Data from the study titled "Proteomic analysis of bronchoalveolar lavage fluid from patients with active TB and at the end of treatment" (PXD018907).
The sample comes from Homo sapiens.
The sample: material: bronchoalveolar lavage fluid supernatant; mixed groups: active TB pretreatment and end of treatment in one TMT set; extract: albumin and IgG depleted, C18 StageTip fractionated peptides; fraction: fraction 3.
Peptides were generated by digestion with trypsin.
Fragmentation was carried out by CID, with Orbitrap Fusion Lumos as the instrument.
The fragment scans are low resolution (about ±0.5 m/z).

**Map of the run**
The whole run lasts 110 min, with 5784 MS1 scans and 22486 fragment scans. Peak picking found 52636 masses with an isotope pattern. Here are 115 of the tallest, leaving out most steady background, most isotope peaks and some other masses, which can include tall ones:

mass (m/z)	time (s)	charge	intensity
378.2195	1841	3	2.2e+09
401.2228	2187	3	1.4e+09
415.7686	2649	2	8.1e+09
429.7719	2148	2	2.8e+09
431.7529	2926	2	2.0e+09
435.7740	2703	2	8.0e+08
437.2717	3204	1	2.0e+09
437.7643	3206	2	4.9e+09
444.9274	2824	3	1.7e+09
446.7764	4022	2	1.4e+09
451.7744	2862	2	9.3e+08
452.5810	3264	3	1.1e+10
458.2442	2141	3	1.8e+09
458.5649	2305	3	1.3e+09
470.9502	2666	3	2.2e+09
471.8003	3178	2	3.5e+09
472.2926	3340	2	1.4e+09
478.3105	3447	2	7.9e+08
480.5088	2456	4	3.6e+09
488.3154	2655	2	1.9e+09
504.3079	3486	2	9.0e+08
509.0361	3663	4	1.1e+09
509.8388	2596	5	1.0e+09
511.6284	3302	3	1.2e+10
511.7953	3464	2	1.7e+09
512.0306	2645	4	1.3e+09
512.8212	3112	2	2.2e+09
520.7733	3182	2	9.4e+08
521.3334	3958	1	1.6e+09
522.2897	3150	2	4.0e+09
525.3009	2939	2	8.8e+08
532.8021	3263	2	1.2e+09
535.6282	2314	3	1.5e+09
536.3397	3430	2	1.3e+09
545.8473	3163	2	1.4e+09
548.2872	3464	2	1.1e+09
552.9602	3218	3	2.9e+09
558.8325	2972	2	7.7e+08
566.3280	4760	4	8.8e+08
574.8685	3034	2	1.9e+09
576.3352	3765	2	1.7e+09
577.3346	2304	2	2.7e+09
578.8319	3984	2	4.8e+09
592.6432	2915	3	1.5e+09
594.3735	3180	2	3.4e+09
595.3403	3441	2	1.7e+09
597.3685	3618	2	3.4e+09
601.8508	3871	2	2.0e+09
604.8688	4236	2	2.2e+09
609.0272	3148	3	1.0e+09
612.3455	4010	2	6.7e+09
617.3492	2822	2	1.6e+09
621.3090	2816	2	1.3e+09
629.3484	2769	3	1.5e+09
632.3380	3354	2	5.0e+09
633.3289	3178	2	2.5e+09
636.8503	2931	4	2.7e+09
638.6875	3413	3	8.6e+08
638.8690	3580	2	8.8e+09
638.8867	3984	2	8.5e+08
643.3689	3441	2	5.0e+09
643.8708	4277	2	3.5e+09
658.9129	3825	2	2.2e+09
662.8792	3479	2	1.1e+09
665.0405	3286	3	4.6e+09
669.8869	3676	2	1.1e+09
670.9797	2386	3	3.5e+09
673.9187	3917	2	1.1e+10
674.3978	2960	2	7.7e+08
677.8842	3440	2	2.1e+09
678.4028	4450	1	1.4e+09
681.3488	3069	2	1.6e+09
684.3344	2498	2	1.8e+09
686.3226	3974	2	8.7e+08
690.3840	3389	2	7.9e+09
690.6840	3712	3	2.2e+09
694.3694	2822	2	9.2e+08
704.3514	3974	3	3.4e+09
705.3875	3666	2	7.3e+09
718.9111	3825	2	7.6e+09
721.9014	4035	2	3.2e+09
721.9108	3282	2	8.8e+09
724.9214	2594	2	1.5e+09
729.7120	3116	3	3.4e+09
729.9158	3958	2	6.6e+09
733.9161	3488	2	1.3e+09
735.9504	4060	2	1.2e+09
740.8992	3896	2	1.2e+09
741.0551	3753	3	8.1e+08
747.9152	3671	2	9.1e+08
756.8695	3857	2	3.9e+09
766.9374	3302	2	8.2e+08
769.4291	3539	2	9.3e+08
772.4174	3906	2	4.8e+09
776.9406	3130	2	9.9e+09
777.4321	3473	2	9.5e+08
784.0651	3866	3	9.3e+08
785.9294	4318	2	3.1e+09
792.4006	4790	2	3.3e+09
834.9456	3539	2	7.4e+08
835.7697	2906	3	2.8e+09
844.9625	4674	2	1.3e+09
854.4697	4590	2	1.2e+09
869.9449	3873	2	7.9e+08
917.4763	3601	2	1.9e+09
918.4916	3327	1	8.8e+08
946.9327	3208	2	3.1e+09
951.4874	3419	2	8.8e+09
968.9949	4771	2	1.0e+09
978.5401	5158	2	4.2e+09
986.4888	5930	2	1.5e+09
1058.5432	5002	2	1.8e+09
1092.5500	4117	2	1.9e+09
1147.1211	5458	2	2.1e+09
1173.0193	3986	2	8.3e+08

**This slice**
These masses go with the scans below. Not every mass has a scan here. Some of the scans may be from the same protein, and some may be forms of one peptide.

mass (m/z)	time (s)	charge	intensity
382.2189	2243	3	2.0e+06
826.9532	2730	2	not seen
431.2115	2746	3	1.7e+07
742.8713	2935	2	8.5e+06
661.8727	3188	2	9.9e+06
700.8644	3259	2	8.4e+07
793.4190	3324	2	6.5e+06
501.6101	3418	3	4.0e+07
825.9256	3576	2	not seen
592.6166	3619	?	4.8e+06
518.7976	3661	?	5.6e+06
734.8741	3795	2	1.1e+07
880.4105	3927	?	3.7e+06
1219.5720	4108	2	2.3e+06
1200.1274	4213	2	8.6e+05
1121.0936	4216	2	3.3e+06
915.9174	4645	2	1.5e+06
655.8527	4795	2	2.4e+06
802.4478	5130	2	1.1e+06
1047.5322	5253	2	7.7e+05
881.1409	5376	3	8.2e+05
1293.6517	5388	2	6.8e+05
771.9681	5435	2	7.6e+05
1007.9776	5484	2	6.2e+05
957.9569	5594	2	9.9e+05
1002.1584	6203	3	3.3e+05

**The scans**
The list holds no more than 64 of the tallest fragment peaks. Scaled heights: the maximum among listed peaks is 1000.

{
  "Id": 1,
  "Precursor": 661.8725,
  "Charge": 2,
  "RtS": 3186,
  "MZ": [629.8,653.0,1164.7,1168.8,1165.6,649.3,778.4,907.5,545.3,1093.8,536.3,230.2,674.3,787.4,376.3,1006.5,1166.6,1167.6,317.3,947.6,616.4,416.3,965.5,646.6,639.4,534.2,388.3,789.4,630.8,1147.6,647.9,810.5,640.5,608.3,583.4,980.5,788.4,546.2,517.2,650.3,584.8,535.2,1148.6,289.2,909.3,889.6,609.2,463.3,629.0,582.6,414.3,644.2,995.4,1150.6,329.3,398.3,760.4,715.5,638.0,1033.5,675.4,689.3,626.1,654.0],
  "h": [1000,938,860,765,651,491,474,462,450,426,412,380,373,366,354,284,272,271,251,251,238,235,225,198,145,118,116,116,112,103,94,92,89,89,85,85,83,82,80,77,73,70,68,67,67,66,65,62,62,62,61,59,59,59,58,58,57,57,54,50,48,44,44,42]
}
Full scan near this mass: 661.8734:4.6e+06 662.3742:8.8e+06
Assignments: 376.3 = y1 +K[TMT6plex]; 536.3 = y2 +C[Carbamidomethyl]; 649.3 = y3 +L; 778.4 = y4 +E; 907.5 = y5 +E; 1006.5 = y6 +V; 317.3 = b1 +[TMT6plex]-S; 416.3 = b2 +V; 545.3 = b3 +E; 674.3 = b4 +E; 787.4 = b5 +L; 947.6 = b6 +C[Carbamidomethyl]; 760.4 = y4-H2O; 398.3 = b2-H2O; 289.2 = a1; 388.3 = a2; 517.2 = a3; 653.0 = p-H2O^2+; 546.2 = b3 isotope; 650.3 = y3 isotope; 675.4 = b4 isotope; 788.4 = b5 isotope
Possible peptides:
1. [TMT6plex]-SVEELC[Carbamidomethyl]K[TMT6plex]: 0.99
Source protein: Transketolase (TKT, P29401)

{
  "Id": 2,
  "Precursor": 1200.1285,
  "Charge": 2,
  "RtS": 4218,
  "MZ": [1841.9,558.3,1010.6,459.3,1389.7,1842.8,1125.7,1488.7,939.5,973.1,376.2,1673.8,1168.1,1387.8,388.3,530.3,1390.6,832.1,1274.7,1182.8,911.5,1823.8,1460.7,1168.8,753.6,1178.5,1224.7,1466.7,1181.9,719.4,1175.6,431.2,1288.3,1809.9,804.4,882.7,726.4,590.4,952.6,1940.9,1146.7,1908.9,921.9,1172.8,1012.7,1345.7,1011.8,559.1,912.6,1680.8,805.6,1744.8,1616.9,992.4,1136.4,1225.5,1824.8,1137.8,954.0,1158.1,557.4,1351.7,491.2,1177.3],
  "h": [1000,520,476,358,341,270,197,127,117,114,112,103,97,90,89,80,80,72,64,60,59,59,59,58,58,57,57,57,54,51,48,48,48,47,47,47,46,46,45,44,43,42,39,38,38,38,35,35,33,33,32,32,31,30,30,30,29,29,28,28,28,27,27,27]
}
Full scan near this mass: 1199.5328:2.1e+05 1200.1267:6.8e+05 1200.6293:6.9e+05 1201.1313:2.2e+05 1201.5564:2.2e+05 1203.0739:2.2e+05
Assignments: 376.2 = y1 +K[TMT6plex]; 491.2 = y2 +D; 590.4 = y3 +V; 719.4 = y4 +E; 939.5 = y6 +GY; 1010.6 = y7 +A; 1125.7 = y8 +D; 1224.7 = y9 +V; 1387.8 = y10 +Y; 1488.7 = y11 +T; 1616.9 = y12 +Q; 1673.8 = y13 +G; 1744.8 = y14 +A; 1841.9 = y15 +P; 1940.9 = y16 +V; 388.3 = b2 +[TMT6plex]-SA; 459.3 = b3 +A; 558.3 = b4 +V; 726.4 = b6 +PA; 911.5 = b8 +GQ; 1012.7 = b9 +T; 1175.6 = b10 +Y; 1274.7 = b11 +V; 1389.7 = b12 +D; 1460.7 = b13 +A; 1680.8 = b15 +GY; 1809.9 = b16 +E; 1908.9 = b17 +V; 1823.8 = y15-H2O; 431.2 = a3; 530.3 = a4; 559.1 = b4 isotope; 912.6 = b8 isotope; 1225.5 = y9 isotope; 1390.6 = b12 isotope; 1842.8 = y15 isotope
Possible peptides:
1. [TMT6plex]-SAAVPAGQTYVDAGYEVDK[TMT6plex]: 0.99
Source protein: Chitotriosidase-1 (CHIT1, Q13231)

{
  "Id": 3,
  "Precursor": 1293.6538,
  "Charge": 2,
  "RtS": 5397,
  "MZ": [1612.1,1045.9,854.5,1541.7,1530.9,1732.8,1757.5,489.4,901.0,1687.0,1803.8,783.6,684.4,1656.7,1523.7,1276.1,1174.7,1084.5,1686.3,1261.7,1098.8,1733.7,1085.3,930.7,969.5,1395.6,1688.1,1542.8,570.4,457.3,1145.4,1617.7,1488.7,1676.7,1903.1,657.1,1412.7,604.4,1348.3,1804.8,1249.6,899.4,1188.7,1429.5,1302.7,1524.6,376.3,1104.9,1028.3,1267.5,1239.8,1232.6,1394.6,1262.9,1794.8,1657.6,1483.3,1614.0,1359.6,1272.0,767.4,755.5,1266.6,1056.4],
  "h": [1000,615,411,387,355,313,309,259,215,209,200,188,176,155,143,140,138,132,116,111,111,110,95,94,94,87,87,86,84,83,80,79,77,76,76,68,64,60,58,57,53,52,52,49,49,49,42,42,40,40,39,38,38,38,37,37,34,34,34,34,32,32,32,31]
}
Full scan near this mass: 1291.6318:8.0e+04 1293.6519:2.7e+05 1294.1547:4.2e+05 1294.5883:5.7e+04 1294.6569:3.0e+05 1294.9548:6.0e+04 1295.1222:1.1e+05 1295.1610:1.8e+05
Assignments: 376.3 = y1 +K[TMT6plex]; 489.4 = y2 +L; 604.4 = y3 +D; 767.4 = y4 +Y; 854.5 = y5 +S; 969.5 = y6 +D; 1098.8 = y7 +E; 1412.7 = y10 +QGE; 1541.7 = y11 +E; 1656.7 = y12 +D; 1803.8 = y13 +F; 1903.1 = y14 +V; 457.3 = b2 +[TMT6plex]-VQ; 570.4 = b3 +L; 684.4 = b4 +N; 783.6 = b5 +V; 930.7 = b6 +F; 1045.9 = b7 +D; 1174.7 = b8 +E; 1302.7 = b9 +Q; 1359.6 = b10 +G; 1488.7 = b11 +E; 1617.7 = b12 +E; 1732.8 = b13 +D; 1266.6 = y9-H2O; 1267.5 = y9-NH3; 1394.6 = y10-H2O; 1395.6 = y10-NH3; 1523.7 = y11-H2O; 755.5 = a5; 1542.8 = y11 isotope; 1657.6 = y12 isotope; 1733.7 = b13 isotope; 1804.8 = y13 isotope
Possible peptides:
1. [TMT6plex]-VQLNVFDEQGEEDSYDLK[TMT6plex]: 0.99
Source protein: Protein diaphanous homolog 1 (DIAPH1, O60610)

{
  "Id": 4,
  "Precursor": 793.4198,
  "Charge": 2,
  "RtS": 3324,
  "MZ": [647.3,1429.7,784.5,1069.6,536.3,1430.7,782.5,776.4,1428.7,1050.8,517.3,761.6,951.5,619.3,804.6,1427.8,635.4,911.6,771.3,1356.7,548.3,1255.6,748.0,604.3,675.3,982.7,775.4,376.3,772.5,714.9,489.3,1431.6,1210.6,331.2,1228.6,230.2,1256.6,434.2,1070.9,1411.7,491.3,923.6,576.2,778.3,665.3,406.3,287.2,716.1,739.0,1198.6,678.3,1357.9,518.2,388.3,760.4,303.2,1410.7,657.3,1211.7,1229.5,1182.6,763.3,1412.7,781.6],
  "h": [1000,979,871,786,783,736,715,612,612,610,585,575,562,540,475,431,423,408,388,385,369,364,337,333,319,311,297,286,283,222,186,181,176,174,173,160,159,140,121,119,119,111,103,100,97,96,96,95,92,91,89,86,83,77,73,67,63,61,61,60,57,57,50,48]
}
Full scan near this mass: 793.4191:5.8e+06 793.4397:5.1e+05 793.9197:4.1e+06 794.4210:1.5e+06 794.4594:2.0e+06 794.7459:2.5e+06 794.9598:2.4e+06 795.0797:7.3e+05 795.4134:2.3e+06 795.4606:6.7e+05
Assignments: 376.3 = y1 +K[TMT6plex]; 536.3 = y2 +C[Carbamidomethyl]; 635.4 = y3 +V; 782.5 = y4 +F; 911.6 = y5 +E; 982.7 = y6 +A; 1069.6 = y7 +S; 1198.6 = y8 +E; 1255.6 = y9 +G; 331.2 = b1 +[TMT6plex]-T; 388.3 = b2 +G; 517.3 = b3 +E; 604.3 = b4 +S; 675.3 = b5 +A; 804.6 = b6 +E; 951.5 = b7 +F; 1210.6 = b9 +VC[Carbamidomethyl]; 657.3 = b5-H2O; 303.2 = a1; 489.3 = a3; 576.2 = a4; 1182.6 = a9; 784.5 = p-H2O^2+; 518.2 = b3 isotope; 1211.7 = b9 isotope; 1256.6 = y9 isotope
Possible peptides:
1. [TMT6plex]-TGESAEFVC[Carbamidomethyl]K[TMT6plex]: 0.99
Source protein: Complement factor H-related protein 1 (CFHR1, Q03591)

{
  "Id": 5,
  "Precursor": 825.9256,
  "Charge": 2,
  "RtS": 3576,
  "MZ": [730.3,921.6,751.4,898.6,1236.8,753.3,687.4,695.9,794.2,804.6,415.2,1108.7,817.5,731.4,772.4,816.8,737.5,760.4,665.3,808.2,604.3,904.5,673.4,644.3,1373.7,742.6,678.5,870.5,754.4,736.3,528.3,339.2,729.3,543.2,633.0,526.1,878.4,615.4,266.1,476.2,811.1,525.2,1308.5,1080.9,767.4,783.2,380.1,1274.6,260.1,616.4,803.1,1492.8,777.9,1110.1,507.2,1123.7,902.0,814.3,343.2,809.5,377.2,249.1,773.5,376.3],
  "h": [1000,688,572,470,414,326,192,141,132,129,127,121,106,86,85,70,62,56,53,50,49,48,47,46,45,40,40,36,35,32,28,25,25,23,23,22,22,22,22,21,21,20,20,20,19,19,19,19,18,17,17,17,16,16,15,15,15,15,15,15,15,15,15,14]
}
Assignments: 415.2 = y3 +HQM; 543.2 = y4 +Q; 753.3 = y6 +PL; 921.6 = y8 +PA; 528.3 = b3 +[TMT6plex]-LGQ; 615.4 = b4 +S; 730.3 = b5 +D; 898.6 = b7 +PA; 1108.7 = b9 +PL; 1236.8 = b10 +Q; 1373.7 = b11 +H; 687.4 = b11^2+; 751.4 = b12^2+ +Q; 525.2 = y4-H2O; 526.1 = y4-NH3; 736.3 = y6-NH3; 904.5 = y8-NH3; 870.5 = a7; 731.4 = b5 isotope; 754.4 = y6 isotope
Possible peptides:
1. [TMT6plex]-LGQSDPAPLQHQM: 0.99
Source protein: Transketolase (TKT, P29401)

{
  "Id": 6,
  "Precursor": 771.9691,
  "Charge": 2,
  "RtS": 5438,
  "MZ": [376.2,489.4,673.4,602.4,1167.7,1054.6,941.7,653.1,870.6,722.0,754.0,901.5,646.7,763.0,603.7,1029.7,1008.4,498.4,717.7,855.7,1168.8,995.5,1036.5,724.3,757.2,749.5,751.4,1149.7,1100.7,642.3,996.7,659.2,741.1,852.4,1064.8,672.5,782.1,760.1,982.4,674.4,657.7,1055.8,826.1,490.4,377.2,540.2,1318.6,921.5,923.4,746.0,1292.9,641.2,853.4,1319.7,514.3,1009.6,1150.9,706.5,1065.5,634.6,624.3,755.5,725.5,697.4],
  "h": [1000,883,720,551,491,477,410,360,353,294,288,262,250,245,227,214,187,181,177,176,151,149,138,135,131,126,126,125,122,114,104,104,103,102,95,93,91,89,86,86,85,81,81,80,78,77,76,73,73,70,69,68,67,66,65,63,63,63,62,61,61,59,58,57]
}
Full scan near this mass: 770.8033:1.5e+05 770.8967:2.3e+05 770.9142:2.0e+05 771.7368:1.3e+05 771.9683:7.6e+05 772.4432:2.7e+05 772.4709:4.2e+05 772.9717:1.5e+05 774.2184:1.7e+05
Assignments: 376.2 = y1 +K[TMT6plex]; 489.4 = y2 +L; 602.4 = y3 +L; 673.4 = y4 +A; 901.5 = y6 +EV; 1029.7 = y7 +Q; 1100.7 = y8 +A; 514.3 = b5; 642.3 = b6 +Q; 870.6 = b8 +EV; 1054.6 = b10 +AL; 1167.7 = b11 +L; 755.5 = y5-NH3; 706.5 = y11-H2O^2+; 624.3 = b6-H2O; 852.4 = b8-H2O; 923.4 = b9-H2O; 1036.5 = b10-H2O; 1149.7 = b11-H2O; 763.0 = p-H2O^2+; 377.2 = y1 isotope; 490.4 = y2 isotope; 674.4 = y4 isotope; 1055.8 = b10 isotope; 1150.9 = b11-H2O isotope; 1168.8 = b11 isotope
Possible peptides:
1. LDTLAQEVALLK[TMT6plex]: 0.99
Source protein: Tetranectin (CLEC3B, P05452)

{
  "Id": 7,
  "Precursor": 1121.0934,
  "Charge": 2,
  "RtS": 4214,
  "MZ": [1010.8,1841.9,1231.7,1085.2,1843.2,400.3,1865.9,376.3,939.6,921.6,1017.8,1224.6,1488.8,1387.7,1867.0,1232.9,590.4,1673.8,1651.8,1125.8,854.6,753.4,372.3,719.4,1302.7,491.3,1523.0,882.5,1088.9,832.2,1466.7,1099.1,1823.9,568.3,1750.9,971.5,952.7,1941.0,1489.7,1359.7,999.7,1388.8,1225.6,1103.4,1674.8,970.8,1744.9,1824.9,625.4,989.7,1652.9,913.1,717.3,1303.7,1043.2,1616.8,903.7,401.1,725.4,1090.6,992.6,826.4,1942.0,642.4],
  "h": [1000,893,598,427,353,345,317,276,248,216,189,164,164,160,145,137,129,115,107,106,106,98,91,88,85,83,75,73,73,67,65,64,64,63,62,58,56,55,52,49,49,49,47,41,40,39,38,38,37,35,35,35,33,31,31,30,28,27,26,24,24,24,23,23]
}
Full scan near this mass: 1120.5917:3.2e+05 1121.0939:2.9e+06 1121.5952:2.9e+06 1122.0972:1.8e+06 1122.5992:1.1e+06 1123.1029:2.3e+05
Compared with scan 2, this peptide measures about 158.07 Da lighter. Shared peaks include scan 2's y9, y10, y11, y12, y13, y14, y15 and y16. Shifted by that mass: scan 2's b4 to 400.3 (b2 here), b6 to 568.3 (b4 here), b8 to 753.4 (b6 here), b9 to 854.6 (b7 here), b12 to 1231.7 (b10 here).
Assignments: 376.3 = y1 +K[TMT6plex]; 491.3 = y2 +D; 590.4 = y3 +V; 719.4 = y4 +E; 882.5 = y5 +Y; 939.6 = y6 +G; 1010.8 = y7 +A; 1224.6 = y9 +VD; 1387.7 = y10 +Y; 1488.8 = y11 +T; 1616.8 = y12 +Q; 1673.8 = y13 +G; 1744.9 = y14 +A; 1841.9 = y15 +P; 921.6 = y15^2+; 1941.0 = y16 +V; 400.3 = b2 +[TMT6plex]-AV; 568.3 = b4 +PA; 625.4 = b5 +G; 753.4 = b6 +Q; 854.6 = b7 +T; 1231.7 = b10 +YVD; 1302.7 = b11 +A; 1359.7 = b12 +G; 1523.0 = b13 +Y; 1651.8 = b14 +E; 1750.9 = b15 +V; 1865.9 = b16 +D; 992.6 = y7-H2O; 1823.9 = y15-H2O; 372.3 = a2; 725.4 = a6; 401.1 = b2 isotope; 1225.6 = y9 isotope; 1232.9 = b10 isotope; 1303.7 = b11 isotope; 1388.8 = y10 isotope; 1489.7 = y11 isotope; 1652.9 = b14 isotope; 1674.8 = y13 isotope; 1867.0 = b16 isotope; 1942.0 = y16 isotope
Possible peptides:
1. [TMT6plex]-AVPAGQTYVDAGYEVDK[TMT6plex]: 0.99
Source protein: Chitotriosidase-1 (CHIT1, Q13231)

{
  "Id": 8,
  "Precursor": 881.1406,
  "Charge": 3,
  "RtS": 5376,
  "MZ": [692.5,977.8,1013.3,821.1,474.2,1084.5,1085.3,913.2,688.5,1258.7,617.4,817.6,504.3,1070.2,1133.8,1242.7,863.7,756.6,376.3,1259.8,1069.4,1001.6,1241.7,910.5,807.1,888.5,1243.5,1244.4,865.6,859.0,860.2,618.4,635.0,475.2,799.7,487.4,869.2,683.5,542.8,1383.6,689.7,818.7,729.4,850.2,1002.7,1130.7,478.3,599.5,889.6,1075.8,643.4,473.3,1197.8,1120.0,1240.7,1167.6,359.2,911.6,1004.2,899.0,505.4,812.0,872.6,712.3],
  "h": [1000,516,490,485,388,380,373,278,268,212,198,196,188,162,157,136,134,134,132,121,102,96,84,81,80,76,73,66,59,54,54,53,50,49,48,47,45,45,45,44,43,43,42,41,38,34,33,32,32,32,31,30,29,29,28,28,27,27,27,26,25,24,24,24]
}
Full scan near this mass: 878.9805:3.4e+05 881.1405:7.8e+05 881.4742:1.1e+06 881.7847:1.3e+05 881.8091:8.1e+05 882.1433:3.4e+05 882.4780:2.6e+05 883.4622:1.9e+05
Assignments: 376.3 = y1 +K[TMT6plex]; 504.3 = y2 +Q; 617.4 = y3 +L; 688.5 = y4 +A; 817.6 = y5 +E; 888.5 = y6 +A; 1001.6 = y7 +L; 1130.7 = y8 +E; 1258.7 = y9 +Q; 474.2 = b2 +[TMT6plex]-ED; 729.4 = b4 +VR; 478.3 = b6^2+ +PE; 542.8 = b7^2+ +E; 1197.8 = b8 +I; 635.0 = b9^2+ +A; 1383.6 = b10 +D; 692.5 = b10^2+; 756.6 = b11^2+ +Q; 821.1 = b12^2+ +E; 913.2 = b14^2+ +LA; 977.8 = b15^2+ +E; 1013.3 = b16^2+ +A; 1069.4 = b17^2+ +L; 1133.8 = b18^2+ +Q; 487.4 = y2-NH3; 1241.7 = y9-NH3; 1084.5 = b7 or y17^2+; 475.2 = b2 isotope; 505.4 = y2 isotope; 618.4 = y3 isotope; 689.7 = y4 isotope; 818.7 = y5 isotope; 889.6 = y6 isotope; 1002.7 = y7 isotope; 1259.8 = y9 isotope
Possible peptides:
1. [TMT6plex]-EDVRPEEIADQELAEALQK[TMT6plex]: 0.99
Source protein: Protein DDI1 homolog 2 (DDI2, Q5TDH0)

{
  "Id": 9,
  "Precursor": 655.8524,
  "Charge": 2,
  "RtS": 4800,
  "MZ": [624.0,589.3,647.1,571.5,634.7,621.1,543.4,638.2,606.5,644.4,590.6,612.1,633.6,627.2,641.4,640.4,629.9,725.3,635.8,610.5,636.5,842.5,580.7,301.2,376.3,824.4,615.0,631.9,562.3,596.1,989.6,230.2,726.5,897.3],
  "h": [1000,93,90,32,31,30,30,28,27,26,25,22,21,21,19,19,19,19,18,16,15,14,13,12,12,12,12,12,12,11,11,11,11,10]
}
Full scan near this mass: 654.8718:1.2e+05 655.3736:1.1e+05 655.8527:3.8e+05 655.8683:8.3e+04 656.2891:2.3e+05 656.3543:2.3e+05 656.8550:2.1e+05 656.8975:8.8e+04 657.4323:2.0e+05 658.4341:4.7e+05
Assignments: 543.4 = b3 +[TMT6plex]-ALE; 647.1 = p-H2O^2+
Possible peptides:
1. [TMT6plex]-ALEDLAM[Oxidation]FR: 0.80
Source protein: Transketolase (TKT, P29401) (or a close relative), if the peptide is right

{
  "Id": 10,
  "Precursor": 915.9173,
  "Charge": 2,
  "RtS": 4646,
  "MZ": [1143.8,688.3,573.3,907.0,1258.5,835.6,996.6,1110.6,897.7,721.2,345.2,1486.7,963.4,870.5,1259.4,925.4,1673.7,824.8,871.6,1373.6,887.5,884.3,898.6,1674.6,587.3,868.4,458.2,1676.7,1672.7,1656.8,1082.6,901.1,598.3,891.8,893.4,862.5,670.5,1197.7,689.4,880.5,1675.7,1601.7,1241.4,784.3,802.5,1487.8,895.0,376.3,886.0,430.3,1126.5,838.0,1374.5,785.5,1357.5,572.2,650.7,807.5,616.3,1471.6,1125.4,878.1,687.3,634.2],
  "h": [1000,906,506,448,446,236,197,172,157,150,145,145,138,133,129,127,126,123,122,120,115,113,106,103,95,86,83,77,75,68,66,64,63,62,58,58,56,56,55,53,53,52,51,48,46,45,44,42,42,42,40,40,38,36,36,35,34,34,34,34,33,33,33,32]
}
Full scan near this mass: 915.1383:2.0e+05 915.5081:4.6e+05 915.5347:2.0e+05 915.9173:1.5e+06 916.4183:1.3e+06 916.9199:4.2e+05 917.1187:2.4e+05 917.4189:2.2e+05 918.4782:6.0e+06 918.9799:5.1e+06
Assignments: 634.2 = y5; 721.2 = y6 +S; 868.4 = y7 +F; 925.4 = y8 +G; 996.6 = y9 +A; 1143.8 = y10 +F; 572.2 = y10^2+; 1258.5 = y11 +D; 1373.6 = y12 +D; 687.3 = y12^2+; 1486.7 = y13 +L; 345.2 = b1 +[TMT6plex]-D; 458.2 = b2 +L; 573.3 = b3 +D; 688.3 = b4 +D; 835.6 = b5 +F; 963.4 = b7 +AG; 1110.6 = b8 +F; 1197.7 = b9 +S; 1357.5 = b10 +C[Carbamidomethyl]; 1471.6 = b11 +N; 1656.8 = b13 +QG; 616.3 = y5-H2O; 1125.4 = y10-H2O; 1126.5 = y10-NH3; 1241.4 = y11-NH3; 670.5 = b4-H2O; 430.3 = a2; 807.5 = a5; 1082.6 = a8; 907.0 = p-H2O^2+; 689.4 = b4 isotope; 1259.4 = y11 isotope; 1374.5 = y12 isotope; 1487.8 = y13 isotope
Possible peptides:
1. [TMT6plex]-DLDDFAGFSC[Carbamidomethyl]NQGR: 0.99
Source protein: Chitotriosidase-1 (CHIT1, Q13231)

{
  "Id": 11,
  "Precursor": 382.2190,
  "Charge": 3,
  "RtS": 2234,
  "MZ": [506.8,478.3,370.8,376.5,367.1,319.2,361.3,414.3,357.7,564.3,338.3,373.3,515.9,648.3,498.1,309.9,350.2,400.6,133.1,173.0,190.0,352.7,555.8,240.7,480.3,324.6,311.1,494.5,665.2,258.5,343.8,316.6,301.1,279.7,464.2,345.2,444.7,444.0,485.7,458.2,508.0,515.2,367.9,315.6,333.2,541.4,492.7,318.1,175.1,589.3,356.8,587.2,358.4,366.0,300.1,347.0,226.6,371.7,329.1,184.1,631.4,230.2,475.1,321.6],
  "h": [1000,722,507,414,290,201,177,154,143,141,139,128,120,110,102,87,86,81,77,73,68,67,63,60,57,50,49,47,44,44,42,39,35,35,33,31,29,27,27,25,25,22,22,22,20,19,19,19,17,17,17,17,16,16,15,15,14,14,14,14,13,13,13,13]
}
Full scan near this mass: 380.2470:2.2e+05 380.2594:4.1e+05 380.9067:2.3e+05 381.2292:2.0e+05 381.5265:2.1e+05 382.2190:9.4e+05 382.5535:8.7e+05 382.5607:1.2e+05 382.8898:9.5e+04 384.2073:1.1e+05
Assignments: 133.1 = y1 +N; 190.0 = y2 +G; 665.2 = y6; 367.1 = b1 +[TMT6plex]-H; 480.3 = b2 +I; 357.7 = b4^2+ +PH; 414.3 = b5^2+ +I; 478.3 = b6^2+ +Q; 319.2 = b6^3+; 506.8 = b7^2+ +G; 338.3 = b7^3+; 173.0 = y2-NH3; 648.3 = y6-NH3; 376.5 = p-H2O^3+
Possible peptides:
1. [TMT6plex]-HIPHIQGN: 0.99
Source protein: Solute carrier family 15 member 2 (SLC15A2, Q16348)

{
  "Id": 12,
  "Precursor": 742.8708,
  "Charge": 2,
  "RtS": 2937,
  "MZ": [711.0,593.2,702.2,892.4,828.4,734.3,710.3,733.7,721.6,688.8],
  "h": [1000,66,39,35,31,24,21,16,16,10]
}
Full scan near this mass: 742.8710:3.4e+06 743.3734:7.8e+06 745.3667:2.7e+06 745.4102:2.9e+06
Assignments: 593.2 = b3 +[TMT6plex]-FTD
Possible peptides:
1. [TMT6plex]-FTDM[Oxidation]VATANNR: 0.60
Source protein: Chitotriosidase-1 (CHIT1, Q13231), if the peptide is right

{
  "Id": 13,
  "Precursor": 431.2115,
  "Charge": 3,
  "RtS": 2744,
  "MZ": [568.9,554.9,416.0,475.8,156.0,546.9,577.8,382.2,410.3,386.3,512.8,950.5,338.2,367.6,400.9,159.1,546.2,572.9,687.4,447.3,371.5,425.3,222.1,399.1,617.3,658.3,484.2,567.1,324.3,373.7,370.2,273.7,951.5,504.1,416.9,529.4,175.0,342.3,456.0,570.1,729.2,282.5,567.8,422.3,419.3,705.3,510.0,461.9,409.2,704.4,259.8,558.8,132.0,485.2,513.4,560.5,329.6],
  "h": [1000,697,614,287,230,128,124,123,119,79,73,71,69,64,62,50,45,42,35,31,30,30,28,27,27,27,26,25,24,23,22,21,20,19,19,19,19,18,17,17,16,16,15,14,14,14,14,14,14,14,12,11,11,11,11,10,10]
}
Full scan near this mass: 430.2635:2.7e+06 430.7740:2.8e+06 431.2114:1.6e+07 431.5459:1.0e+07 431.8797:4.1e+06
Assignments: 156.0 = y1 +H; 399.1 = y3 +GW; 617.3 = y5 +AF; 386.3 = b1 +[TMT6plex]-R; 338.2 = b3^2+ +C[Carbamidomethyl]E; 447.3 = b5^2+ +AF; 950.5 = b6 +G; 475.8 = b6^2+; 568.9 = b7^2+ +W; 658.3 = b3-NH3; 159.1 = immonium W; 951.5 = b6 isotope
Possible peptides:
1. [TMT6plex]-RC[Carbamidomethyl]EAFGWH: 0.99
Source protein: Transketolase (TKT, P29401)

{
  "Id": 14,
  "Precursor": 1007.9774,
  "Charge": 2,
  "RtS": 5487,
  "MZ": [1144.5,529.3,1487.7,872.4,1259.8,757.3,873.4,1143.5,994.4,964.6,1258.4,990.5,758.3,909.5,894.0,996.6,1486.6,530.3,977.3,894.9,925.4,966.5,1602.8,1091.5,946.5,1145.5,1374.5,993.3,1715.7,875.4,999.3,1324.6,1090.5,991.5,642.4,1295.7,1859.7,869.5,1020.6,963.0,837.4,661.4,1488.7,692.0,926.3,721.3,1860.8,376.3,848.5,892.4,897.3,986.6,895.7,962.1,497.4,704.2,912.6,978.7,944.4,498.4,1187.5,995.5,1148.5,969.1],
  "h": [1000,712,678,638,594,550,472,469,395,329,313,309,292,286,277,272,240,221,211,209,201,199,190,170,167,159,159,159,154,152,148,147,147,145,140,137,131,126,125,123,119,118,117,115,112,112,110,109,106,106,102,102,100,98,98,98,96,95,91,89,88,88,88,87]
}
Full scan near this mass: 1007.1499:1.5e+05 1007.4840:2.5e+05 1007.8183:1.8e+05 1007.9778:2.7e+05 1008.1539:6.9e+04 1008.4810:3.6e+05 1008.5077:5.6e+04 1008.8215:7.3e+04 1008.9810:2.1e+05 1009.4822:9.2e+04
Relative to scan 10, this peptide measures about 184.12 Da heavier. Shared peaks include that scan's y6, y8, y10, y11 and y13. Moved by the same mass: scan 10's b1 to 529.3 (b3 here), b2 to 642.4 (b4 here), b3 to 757.3 (b5 here), b4 to 872.4 (b6 here).
Assignments: 721.3 = y6; 925.4 = y8 +GF; 1143.5 = y10 +FA; 1258.4 = y11 +D; 1486.6 = y13 +LD; 529.3 = b3 +[TMT6plex]-ALD; 642.4 = b4 +L; 757.3 = b5 +D; 872.4 = b6 +D; 1090.5 = b8 +FA; 704.2 = y6-NH3; 530.3 = b3 isotope; 758.3 = b5 isotope; 926.3 = y8 isotope
Possible peptides:
1. [TMT6plex]-ALDLDDFAGFSC[Carbamidomethyl]NQGR: 0.90
Source protein: Chitotriosidase-1 (CHIT1, Q13231)

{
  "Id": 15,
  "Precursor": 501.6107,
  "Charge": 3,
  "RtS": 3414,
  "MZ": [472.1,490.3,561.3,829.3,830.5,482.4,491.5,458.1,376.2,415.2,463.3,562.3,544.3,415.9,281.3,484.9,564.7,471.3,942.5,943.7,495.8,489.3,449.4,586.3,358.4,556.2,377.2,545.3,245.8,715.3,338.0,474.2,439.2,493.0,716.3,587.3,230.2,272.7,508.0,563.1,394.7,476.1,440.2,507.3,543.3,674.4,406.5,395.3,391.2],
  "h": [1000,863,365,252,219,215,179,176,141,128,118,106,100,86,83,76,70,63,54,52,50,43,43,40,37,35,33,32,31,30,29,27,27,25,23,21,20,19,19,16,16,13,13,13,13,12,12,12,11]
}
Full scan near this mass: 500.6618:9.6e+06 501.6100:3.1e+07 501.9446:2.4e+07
Assignments: 829.3 = y7; 415.2 = y7^2+; 942.5 = y8 +L; 472.1 = y8^2+; 490.3 = b2 +[TMT6plex]-ME; 561.3 = b3 +A; 281.3 = b3^2+; 544.3 = b8^2+ or b3-NH3; 495.8 = p-H2O^3+; 491.5 = b2 isotope; 562.3 = b3 isotope
Possible peptides:
1. [TMT6plex]-MEALLEGIQNR: 0.85
Source protein: Centrosomal protein of 63 kDa (CEP63, Q96MT8)

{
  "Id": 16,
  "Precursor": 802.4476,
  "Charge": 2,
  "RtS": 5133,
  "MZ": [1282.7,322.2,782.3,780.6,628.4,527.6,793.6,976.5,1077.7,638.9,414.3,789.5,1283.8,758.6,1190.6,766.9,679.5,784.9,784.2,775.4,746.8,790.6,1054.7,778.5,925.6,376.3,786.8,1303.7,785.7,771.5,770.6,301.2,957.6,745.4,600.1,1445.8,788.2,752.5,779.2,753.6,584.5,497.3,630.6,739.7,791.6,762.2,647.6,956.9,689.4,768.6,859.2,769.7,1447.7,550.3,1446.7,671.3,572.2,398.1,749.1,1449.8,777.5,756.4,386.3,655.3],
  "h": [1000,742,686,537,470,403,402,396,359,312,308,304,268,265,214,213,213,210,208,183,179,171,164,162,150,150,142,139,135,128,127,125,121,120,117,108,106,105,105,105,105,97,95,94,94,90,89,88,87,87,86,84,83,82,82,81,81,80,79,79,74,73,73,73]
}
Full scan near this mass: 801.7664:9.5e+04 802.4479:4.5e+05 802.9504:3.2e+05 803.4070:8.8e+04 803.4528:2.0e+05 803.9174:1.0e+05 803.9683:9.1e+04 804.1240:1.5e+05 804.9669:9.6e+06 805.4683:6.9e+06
Assignments: 322.2 = y2 +FR; 550.3 = y4 +LD; 679.5 = y5 +E; 976.5 = y8 +PAE; 1077.7 = y9 +T; 1190.6 = y10 +I; 1303.7 = y11 +L; 301.2 = b1 +[TMT6plex]-A; 414.3 = b2 +L; 527.6 = b3 +I; 628.4 = b4 +T; 925.6 = b7 +PAE; 1054.7 = b8 +E; 1282.7 = b10 +LD; 778.5 = b6-H2O; 386.3 = a2; 793.6 = p-H2O^2+; 1283.8 = b10 isotope
Possible peptides:
1. [TMT6plex]-ALITPAEELDFR: 0.99
Source protein: Protein diaphanous homolog 1 (DIAPH1, O60610)

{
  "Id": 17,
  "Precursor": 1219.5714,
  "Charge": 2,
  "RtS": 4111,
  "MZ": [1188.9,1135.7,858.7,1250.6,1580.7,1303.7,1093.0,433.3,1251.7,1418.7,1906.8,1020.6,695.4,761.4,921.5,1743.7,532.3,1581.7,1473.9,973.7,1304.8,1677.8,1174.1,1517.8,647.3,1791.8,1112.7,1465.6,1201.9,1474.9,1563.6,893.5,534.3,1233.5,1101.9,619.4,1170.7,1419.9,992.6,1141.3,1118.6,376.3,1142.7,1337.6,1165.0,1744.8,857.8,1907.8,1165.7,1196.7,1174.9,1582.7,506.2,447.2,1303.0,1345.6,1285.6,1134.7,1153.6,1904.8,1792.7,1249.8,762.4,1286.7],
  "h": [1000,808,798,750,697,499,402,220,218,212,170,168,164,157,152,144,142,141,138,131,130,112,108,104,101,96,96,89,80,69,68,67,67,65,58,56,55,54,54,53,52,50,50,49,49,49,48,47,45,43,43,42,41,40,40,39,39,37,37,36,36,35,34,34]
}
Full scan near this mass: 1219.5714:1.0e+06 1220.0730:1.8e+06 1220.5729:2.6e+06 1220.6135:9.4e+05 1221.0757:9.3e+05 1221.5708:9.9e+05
Assignments: 376.3 = y1 +K[TMT6plex]; 433.3 = y2 +G; 532.3 = y3 +V; 695.4 = y4 +Y; 858.7 = y5 +Y; 973.7 = y6 +D; 1188.9 = y8 +SQ; 1303.7 = y9 +D; 1418.7 = y10 +D; 1517.8 = y11 +V; 1677.8 = y12 +C[Carbamidomethyl]; 1791.8 = y13 +N; 1904.8 = y14 +L; 447.2 = b2 +[TMT6plex]-GC[Carbamidomethyl]; 534.3 = b3 +S; 647.3 = b4 +L; 761.4 = b5 +N; 921.5 = b6 +C[Carbamidomethyl]; 1020.6 = b7 +V; 1135.7 = b8 +D; 1250.6 = b9 +D; 1337.6 = b10 +S; 1465.6 = b11 +Q; 1580.7 = b12 +D; 1743.7 = b13 +Y; 1906.8 = b14 +Y; 1170.7 = y8-H2O; 1285.6 = y9-H2O; 1118.6 = b8-NH3; 1233.5 = b9-NH3; 1563.6 = b12-NH3; 506.2 = a3; 619.4 = a4; 893.5 = a6; 992.6 = a7; 762.4 = b5 isotope; 1251.7 = b9 isotope; 1304.8 = y9 isotope; 1419.9 = y10 isotope; 1581.7 = b12 isotope; 1744.8 = b13 isotope; 1792.7 = y13 isotope; 1907.8 = b14 isotope
Possible peptides:
1. [TMT6plex]-GC[Carbamidomethyl]SLNC[Carbamidomethyl]VDDSQDYYVGK[TMT6plex]: 0.99
Source protein: Prostate stem cell antigen (PSCA, O43653)

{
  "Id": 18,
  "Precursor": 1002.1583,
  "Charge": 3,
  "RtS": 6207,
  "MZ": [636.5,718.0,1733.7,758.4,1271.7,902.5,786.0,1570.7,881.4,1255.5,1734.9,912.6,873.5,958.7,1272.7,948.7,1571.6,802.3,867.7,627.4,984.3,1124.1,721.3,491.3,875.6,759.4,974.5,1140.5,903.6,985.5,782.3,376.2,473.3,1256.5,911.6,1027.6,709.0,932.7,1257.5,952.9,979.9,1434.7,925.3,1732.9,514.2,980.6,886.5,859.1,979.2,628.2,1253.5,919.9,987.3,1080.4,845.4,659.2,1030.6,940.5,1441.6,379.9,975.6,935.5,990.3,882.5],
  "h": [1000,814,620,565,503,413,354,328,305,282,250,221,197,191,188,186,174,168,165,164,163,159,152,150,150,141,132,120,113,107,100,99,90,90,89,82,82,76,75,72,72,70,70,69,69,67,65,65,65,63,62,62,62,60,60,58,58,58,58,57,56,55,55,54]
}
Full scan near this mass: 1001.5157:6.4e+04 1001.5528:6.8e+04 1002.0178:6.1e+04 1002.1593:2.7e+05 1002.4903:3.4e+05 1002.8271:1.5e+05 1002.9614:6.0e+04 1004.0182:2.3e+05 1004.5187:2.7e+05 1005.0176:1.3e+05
Assignments: 376.2 = y1 +K[TMT6plex]; 491.3 = y2 +D; 758.4 = y5 +PAV; 379.9 = y5^2+; 845.4 = y6 +S; 902.5 = y7 +G; 1030.6 = y8 +Q; 1271.7 = y11 +PGS; 636.5 = y11^2+; 1434.7 = y12 +Y; 718.0 = y12^2+; 782.3 = y13^2+ +E; 875.6 = y14^2+ +W; 627.4 = b3 +[TMT6plex]-YSF; 912.6 = b6 +DGL; 1027.6 = b7 +D; 514.2 = b7^2+; 1140.5 = b8 +L; 1255.5 = b9 +D; 1441.6 = b10 +W; 721.3 = b10^2+; 1570.7 = b11 +E; 786.0 = b11^2+; 1733.7 = b12 +Y; 867.7 = b12^2+; 1080.4 = b17^2+; 1124.1 = b18^2+ +S; 473.3 = y2-H2O; 709.0 = y12-H2O^2+; 980.6 = y16-H2O^2+; 935.5 = b14-H2O^2+; 979.2 = b15-H2O^2+; 628.2 = b3 isotope; 759.4 = y5 isotope; 903.6 = y7 isotope; 1256.5 = b9 isotope; 1272.7 = y11 isotope; 1571.6 = b11 isotope; 1734.9 = b12 isotope
Possible peptides:
1. [TMT6plex]-YSFDGLDLDWEYPGSQGSPAVDK[TMT6plex]: 0.99
Source protein: Chitotriosidase-1 (CHIT1, Q13231)

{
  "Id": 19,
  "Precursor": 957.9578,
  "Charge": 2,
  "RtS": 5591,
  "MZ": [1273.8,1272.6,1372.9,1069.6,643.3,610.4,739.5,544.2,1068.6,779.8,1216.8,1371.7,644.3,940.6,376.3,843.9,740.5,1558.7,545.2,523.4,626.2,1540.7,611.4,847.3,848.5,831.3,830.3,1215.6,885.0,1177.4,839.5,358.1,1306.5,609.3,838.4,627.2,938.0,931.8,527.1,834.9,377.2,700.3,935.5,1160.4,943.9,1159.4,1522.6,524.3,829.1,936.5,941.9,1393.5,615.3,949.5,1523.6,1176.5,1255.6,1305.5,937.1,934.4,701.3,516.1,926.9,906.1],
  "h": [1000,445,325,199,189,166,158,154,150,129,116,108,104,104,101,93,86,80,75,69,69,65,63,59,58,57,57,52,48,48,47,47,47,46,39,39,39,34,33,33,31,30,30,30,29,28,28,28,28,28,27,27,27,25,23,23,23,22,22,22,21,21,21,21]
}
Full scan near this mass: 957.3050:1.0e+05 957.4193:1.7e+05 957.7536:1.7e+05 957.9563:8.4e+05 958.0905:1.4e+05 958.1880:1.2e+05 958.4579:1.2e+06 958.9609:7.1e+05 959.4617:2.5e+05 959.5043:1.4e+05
Assignments: 376.3 = y1 +K[TMT6plex]; 523.4 = y2 +F; 610.4 = y3 +S; 739.5 = y4 +E; 838.4 = y5 +V; 1068.6 = y7 +DD; 1215.6 = y8 +F; 1272.6 = y9 +G; 1371.7 = y10 +V; 779.8 = y11^2+ +W; 843.9 = y12^2+ +Q; 358.1 = b3 +DNQ; 544.2 = b4 +W; 643.3 = b5 +V; 700.3 = b6 +G; 847.3 = b7 +F; 1176.5 = b10 +DDV; 1305.5 = b11 +E; 935.5 = y6-H2O; 1255.6 = y9-NH3; 1540.7 = y11-NH3; 527.1 = b4-NH3; 626.2 = b5-NH3; 830.3 = b7-NH3; 1159.4 = b10-NH3; 1522.6 = b13-NH3; 516.1 = a4; 615.3 = a5; 934.4 = a8; 377.2 = y1 isotope; 524.3 = y2 isotope; 611.4 = y3 isotope; 644.3 = b5 isotope; 740.5 = y4 isotope; 1523.6 = b13-NH3 isotope
Possible peptides:
1. DNQWVGFDDVESFK[TMT6plex]: 0.99
Source protein: Chitotriosidase-1 (CHIT1, Q13231)

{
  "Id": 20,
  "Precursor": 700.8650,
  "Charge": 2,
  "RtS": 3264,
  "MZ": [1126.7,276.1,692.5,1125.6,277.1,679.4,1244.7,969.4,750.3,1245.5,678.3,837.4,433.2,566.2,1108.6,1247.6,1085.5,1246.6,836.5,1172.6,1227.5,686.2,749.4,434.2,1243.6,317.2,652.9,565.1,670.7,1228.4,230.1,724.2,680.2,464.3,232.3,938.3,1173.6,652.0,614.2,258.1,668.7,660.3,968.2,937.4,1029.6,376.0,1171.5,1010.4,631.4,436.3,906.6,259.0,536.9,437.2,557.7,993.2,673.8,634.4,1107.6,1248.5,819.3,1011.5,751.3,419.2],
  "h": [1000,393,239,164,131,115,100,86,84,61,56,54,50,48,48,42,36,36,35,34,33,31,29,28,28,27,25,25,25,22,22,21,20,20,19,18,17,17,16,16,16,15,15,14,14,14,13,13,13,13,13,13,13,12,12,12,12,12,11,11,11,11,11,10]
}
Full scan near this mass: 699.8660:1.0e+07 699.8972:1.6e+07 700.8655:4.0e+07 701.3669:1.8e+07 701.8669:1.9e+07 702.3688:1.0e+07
Assignments: 276.1 = y2 +TR; 317.2 = b1 +[TMT6plex]-S; 678.3 = b4 +FTL; 749.4 = b5 +A; 836.5 = b6 +S; 1125.6 = b9 +SSD; 1108.6 = b9-NH3
Possible peptides:
1. [TMT6plex]-SFTLASSSDTR: 0.99
Source protein: Chitotriosidase-1 (CHIT1, Q13231)

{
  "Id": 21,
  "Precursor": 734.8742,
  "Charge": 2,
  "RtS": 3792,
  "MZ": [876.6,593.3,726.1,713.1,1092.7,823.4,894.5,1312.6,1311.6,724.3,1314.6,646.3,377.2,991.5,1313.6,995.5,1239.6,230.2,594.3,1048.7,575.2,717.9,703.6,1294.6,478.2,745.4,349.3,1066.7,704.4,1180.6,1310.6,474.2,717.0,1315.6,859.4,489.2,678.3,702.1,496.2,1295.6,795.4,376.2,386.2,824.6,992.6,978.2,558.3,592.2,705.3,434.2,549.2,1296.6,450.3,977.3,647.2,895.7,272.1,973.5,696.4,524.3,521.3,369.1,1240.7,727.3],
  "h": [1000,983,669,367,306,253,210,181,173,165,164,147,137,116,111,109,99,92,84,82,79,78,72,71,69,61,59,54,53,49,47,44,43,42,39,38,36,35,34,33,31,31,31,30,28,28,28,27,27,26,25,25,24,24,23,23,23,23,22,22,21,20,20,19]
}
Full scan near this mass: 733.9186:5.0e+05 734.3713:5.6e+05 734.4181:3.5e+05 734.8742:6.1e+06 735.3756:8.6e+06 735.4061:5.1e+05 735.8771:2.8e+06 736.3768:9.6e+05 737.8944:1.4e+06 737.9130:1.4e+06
Assignments: 474.2 = y4; 646.3 = y6 +AT; 745.4 = y7 +V; 876.6 = y8 +M; 991.5 = y9 +D; 496.2 = y9^2+; 1092.7 = y10 +T; 377.2 = b1 +[TMT6plex]-F; 478.2 = b2 +T; 593.3 = b3 +D; 724.3 = b4 +M; 823.4 = b5 +V; 894.5 = b6 +A; 995.5 = b7 +T; 1180.6 = b9 +AN; 1294.6 = b10 +N; 272.1 = y2-NH3; 386.2 = y3-NH3; 558.3 = y5-NH3; 859.4 = y8-NH3; 973.5 = y9-H2O; 1048.7 = b8-H2O; 349.3 = a1; 450.3 = a2; 696.4 = a4; 795.4 = a5; 726.1 = p-H2O^2+; 594.3 = b3 isotope; 647.2 = y6 isotope; 895.7 = b6 isotope; 992.6 = y9 isotope; 1295.6 = b10 isotope
Possible peptides:
1. [TMT6plex]-FTDMVATANNR: 0.99
Source protein: Chitotriosidase-1 (CHIT1, Q13231)

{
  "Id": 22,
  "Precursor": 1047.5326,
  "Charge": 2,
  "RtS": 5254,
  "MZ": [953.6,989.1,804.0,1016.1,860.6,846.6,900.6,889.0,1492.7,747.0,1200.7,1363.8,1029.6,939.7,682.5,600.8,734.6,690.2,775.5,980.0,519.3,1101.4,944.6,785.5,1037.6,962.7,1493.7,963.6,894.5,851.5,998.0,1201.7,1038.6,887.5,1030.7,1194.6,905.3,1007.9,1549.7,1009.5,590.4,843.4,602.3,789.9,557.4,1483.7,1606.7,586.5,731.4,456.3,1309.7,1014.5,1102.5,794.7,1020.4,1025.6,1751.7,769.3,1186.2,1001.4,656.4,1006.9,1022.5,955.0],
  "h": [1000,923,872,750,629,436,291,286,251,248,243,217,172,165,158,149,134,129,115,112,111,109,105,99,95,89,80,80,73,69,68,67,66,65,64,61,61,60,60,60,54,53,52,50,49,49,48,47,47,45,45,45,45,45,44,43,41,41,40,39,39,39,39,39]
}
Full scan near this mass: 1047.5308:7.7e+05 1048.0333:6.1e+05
Assignments: 602.3 = y7; 731.4 = y8 +E; 894.5 = y9 +Y; 1194.6 = y11 +HY; 769.3 = y14^2+ +VED; 1751.7 = y16 +LT; 456.3 = b2 +[TMT6plex]-IL; 557.4 = b3 +T; 656.4 = b4 +V; 785.5 = b5 +E; 900.6 = b6 +D; 1037.6 = b7 +H; 1200.7 = b8 +Y; 600.8 = b8^2+; 1363.8 = b9 +Y; 682.5 = b9^2+; 1492.7 = b10 +E; 747.0 = b10^2+; 1549.7 = b11 +G; 775.5 = b11^2+; 1606.7 = b12 +G; 804.0 = b12^2+; 860.6 = b13^2+ +I; 889.0 = b14^2+ +G; 953.6 = b15^2+ +E; 989.1 = b16^2+ +A; 944.6 = b15-H2O^2+; 980.0 = b16-H2O^2+; 1009.5 = a7; 1201.7 = b8 isotope; 1493.7 = b10 isotope
Possible peptides:
1. [TMT6plex]-ILTVEDHYYEGGIGEAV: 0.99
Source protein: Transketolase (TKT, P29401)

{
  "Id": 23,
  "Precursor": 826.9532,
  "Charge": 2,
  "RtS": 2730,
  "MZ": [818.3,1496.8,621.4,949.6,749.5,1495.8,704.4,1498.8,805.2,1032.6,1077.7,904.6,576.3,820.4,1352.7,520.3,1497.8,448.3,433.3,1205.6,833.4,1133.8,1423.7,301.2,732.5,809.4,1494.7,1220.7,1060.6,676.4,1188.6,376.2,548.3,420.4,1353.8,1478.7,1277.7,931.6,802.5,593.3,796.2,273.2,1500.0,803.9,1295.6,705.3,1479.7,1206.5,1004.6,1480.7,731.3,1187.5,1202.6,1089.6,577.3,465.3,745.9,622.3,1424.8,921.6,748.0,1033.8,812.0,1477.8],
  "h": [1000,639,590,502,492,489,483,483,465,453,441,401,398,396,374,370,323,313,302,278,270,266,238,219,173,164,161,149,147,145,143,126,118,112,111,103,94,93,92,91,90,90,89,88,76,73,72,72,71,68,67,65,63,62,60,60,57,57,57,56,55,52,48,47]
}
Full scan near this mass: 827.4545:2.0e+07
Assignments: 376.2 = y1 +K[TMT6plex]; 433.3 = y2 +G; 520.3 = y3 +S; 621.4 = y4 +T; 749.5 = y5 +Q; 820.4 = y6 +A; 949.6 = y7 +E; 1077.7 = y8 +Q; 1205.6 = y9 +Q; 1352.7 = y10 +F; 301.2 = b1 +[TMT6plex]-A; 448.3 = b2 +F; 576.3 = b3 +Q; 704.4 = b4 +Q; 833.4 = b5 +E; 1032.6 = b7 +AQ; 1220.7 = b9 +TS; 1277.7 = b10 +G; 731.3 = y5-H2O; 732.5 = y5-NH3; 802.5 = y6-H2O; 931.6 = y7-H2O; 1060.6 = y8-NH3; 1187.5 = y9-H2O; 1188.6 = y9-NH3; 1202.6 = b9-H2O; 273.2 = a1; 420.4 = a2; 548.3 = a3; 676.4 = a4; 1004.6 = a7; 818.3 = p-H2O^2+; 577.3 = b3 isotope; 622.3 = y4 isotope; 705.3 = b4 isotope; 1206.5 = y9 isotope; 1353.8 = y10 isotope
Possible peptides:
1. [TMT6plex]-AFQQEAQTSGK[TMT6plex]: 0.99
Source protein: Chitotriosidase-1 (CHIT1, Q13231)

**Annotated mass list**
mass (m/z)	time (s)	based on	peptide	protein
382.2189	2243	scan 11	[TMT6plex]-HIPHIQGN	SLC15A2
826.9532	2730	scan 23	[TMT6plex]-AFQQEAQTSGK[TMT6plex]	CHIT1
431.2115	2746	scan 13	[TMT6plex]-RC[Carbamidomethyl]EAFGWH	TKT
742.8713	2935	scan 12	[TMT6plex]-FTDM[Oxidation]VATANNR (uncertain)	CHIT1, if the peptide is right
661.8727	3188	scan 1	[TMT6plex]-SVEELC[Carbamidomethyl]K[TMT6plex]	TKT
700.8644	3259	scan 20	[TMT6plex]-SFTLASSSDTR	CHIT1
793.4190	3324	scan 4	[TMT6plex]-TGESAEFVC[Carbamidomethyl]K[TMT6plex]	CFHR1
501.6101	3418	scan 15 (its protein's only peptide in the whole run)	[TMT6plex]-MEALLEGIQNR	CEP63 (rests on one peptide)
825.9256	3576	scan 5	[TMT6plex]-LGQSDPAPLQHQM	TKT
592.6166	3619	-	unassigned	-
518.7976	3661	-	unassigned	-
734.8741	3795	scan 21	[TMT6plex]-FTDMVATANNR	CHIT1
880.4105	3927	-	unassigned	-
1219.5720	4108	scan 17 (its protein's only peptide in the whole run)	[TMT6plex]-GC[Carbamidomethyl]SLNC[Carbamidomethyl]VDDSQDYYVGK[TMT6plex]	PSCA (rests on one peptide)
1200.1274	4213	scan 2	[TMT6plex]-SAAVPAGQTYVDAGYEVDK[TMT6plex]	CHIT1
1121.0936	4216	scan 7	[TMT6plex]-AVPAGQTYVDAGYEVDK[TMT6plex]	CHIT1
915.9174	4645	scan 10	[TMT6plex]-DLDDFAGFSC[Carbamidomethyl]NQGR	CHIT1
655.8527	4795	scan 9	[TMT6plex]-ALEDLAM[Oxidation]FR (uncertain)	TKT (or a close relative), if the peptide is right
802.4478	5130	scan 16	[TMT6plex]-ALITPAEELDFR	DIAPH1
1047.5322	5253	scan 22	[TMT6plex]-ILTVEDHYYEGGIGEAV	TKT
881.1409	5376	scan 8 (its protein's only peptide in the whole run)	[TMT6plex]-EDVRPEEIADQELAEALQK[TMT6plex]	DDI2 (rests on one peptide)
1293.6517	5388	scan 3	[TMT6plex]-VQLNVFDEQGEEDSYDLK[TMT6plex]	DIAPH1
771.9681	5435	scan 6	LDTLAQEVALLK[TMT6plex]	CLEC3B
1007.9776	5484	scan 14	[TMT6plex]-ALDLDDFAGFSC[Carbamidomethyl]NQGR	CHIT1
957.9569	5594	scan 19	DNQWVGFDDVESFK[TMT6plex]	CHIT1
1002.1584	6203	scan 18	[TMT6plex]-YSFDGLDLDWEYPGSQGSPAVDK[TMT6plex]	CHIT1

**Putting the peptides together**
- Scans 1, 5, 13 and 22: 4 peptides of Transketolase (TKT, P29401). These scans cover residues 187-199, 205-212, 220-226 and 556-572 of its 623 residues. Scan 9 may belong here too.
- Scans 2, 7, 10, 14, 18, 19, 20, 21 and 23: 9 peptides of Chitotriosidase-1 (CHIT1, Q13231). These scans cover residues 106-116, 130-152, 165-175, 181-199, 270-280, 328-341 and 359-374 of its 466 residues. Scan 12 may belong here too.
- Scans 3 and 16: 2 peptides of Protein diaphanous homolog 1 (DIAPH1, O60610). These scans cover residues 320-331 and 360-377 of its 1272 residues.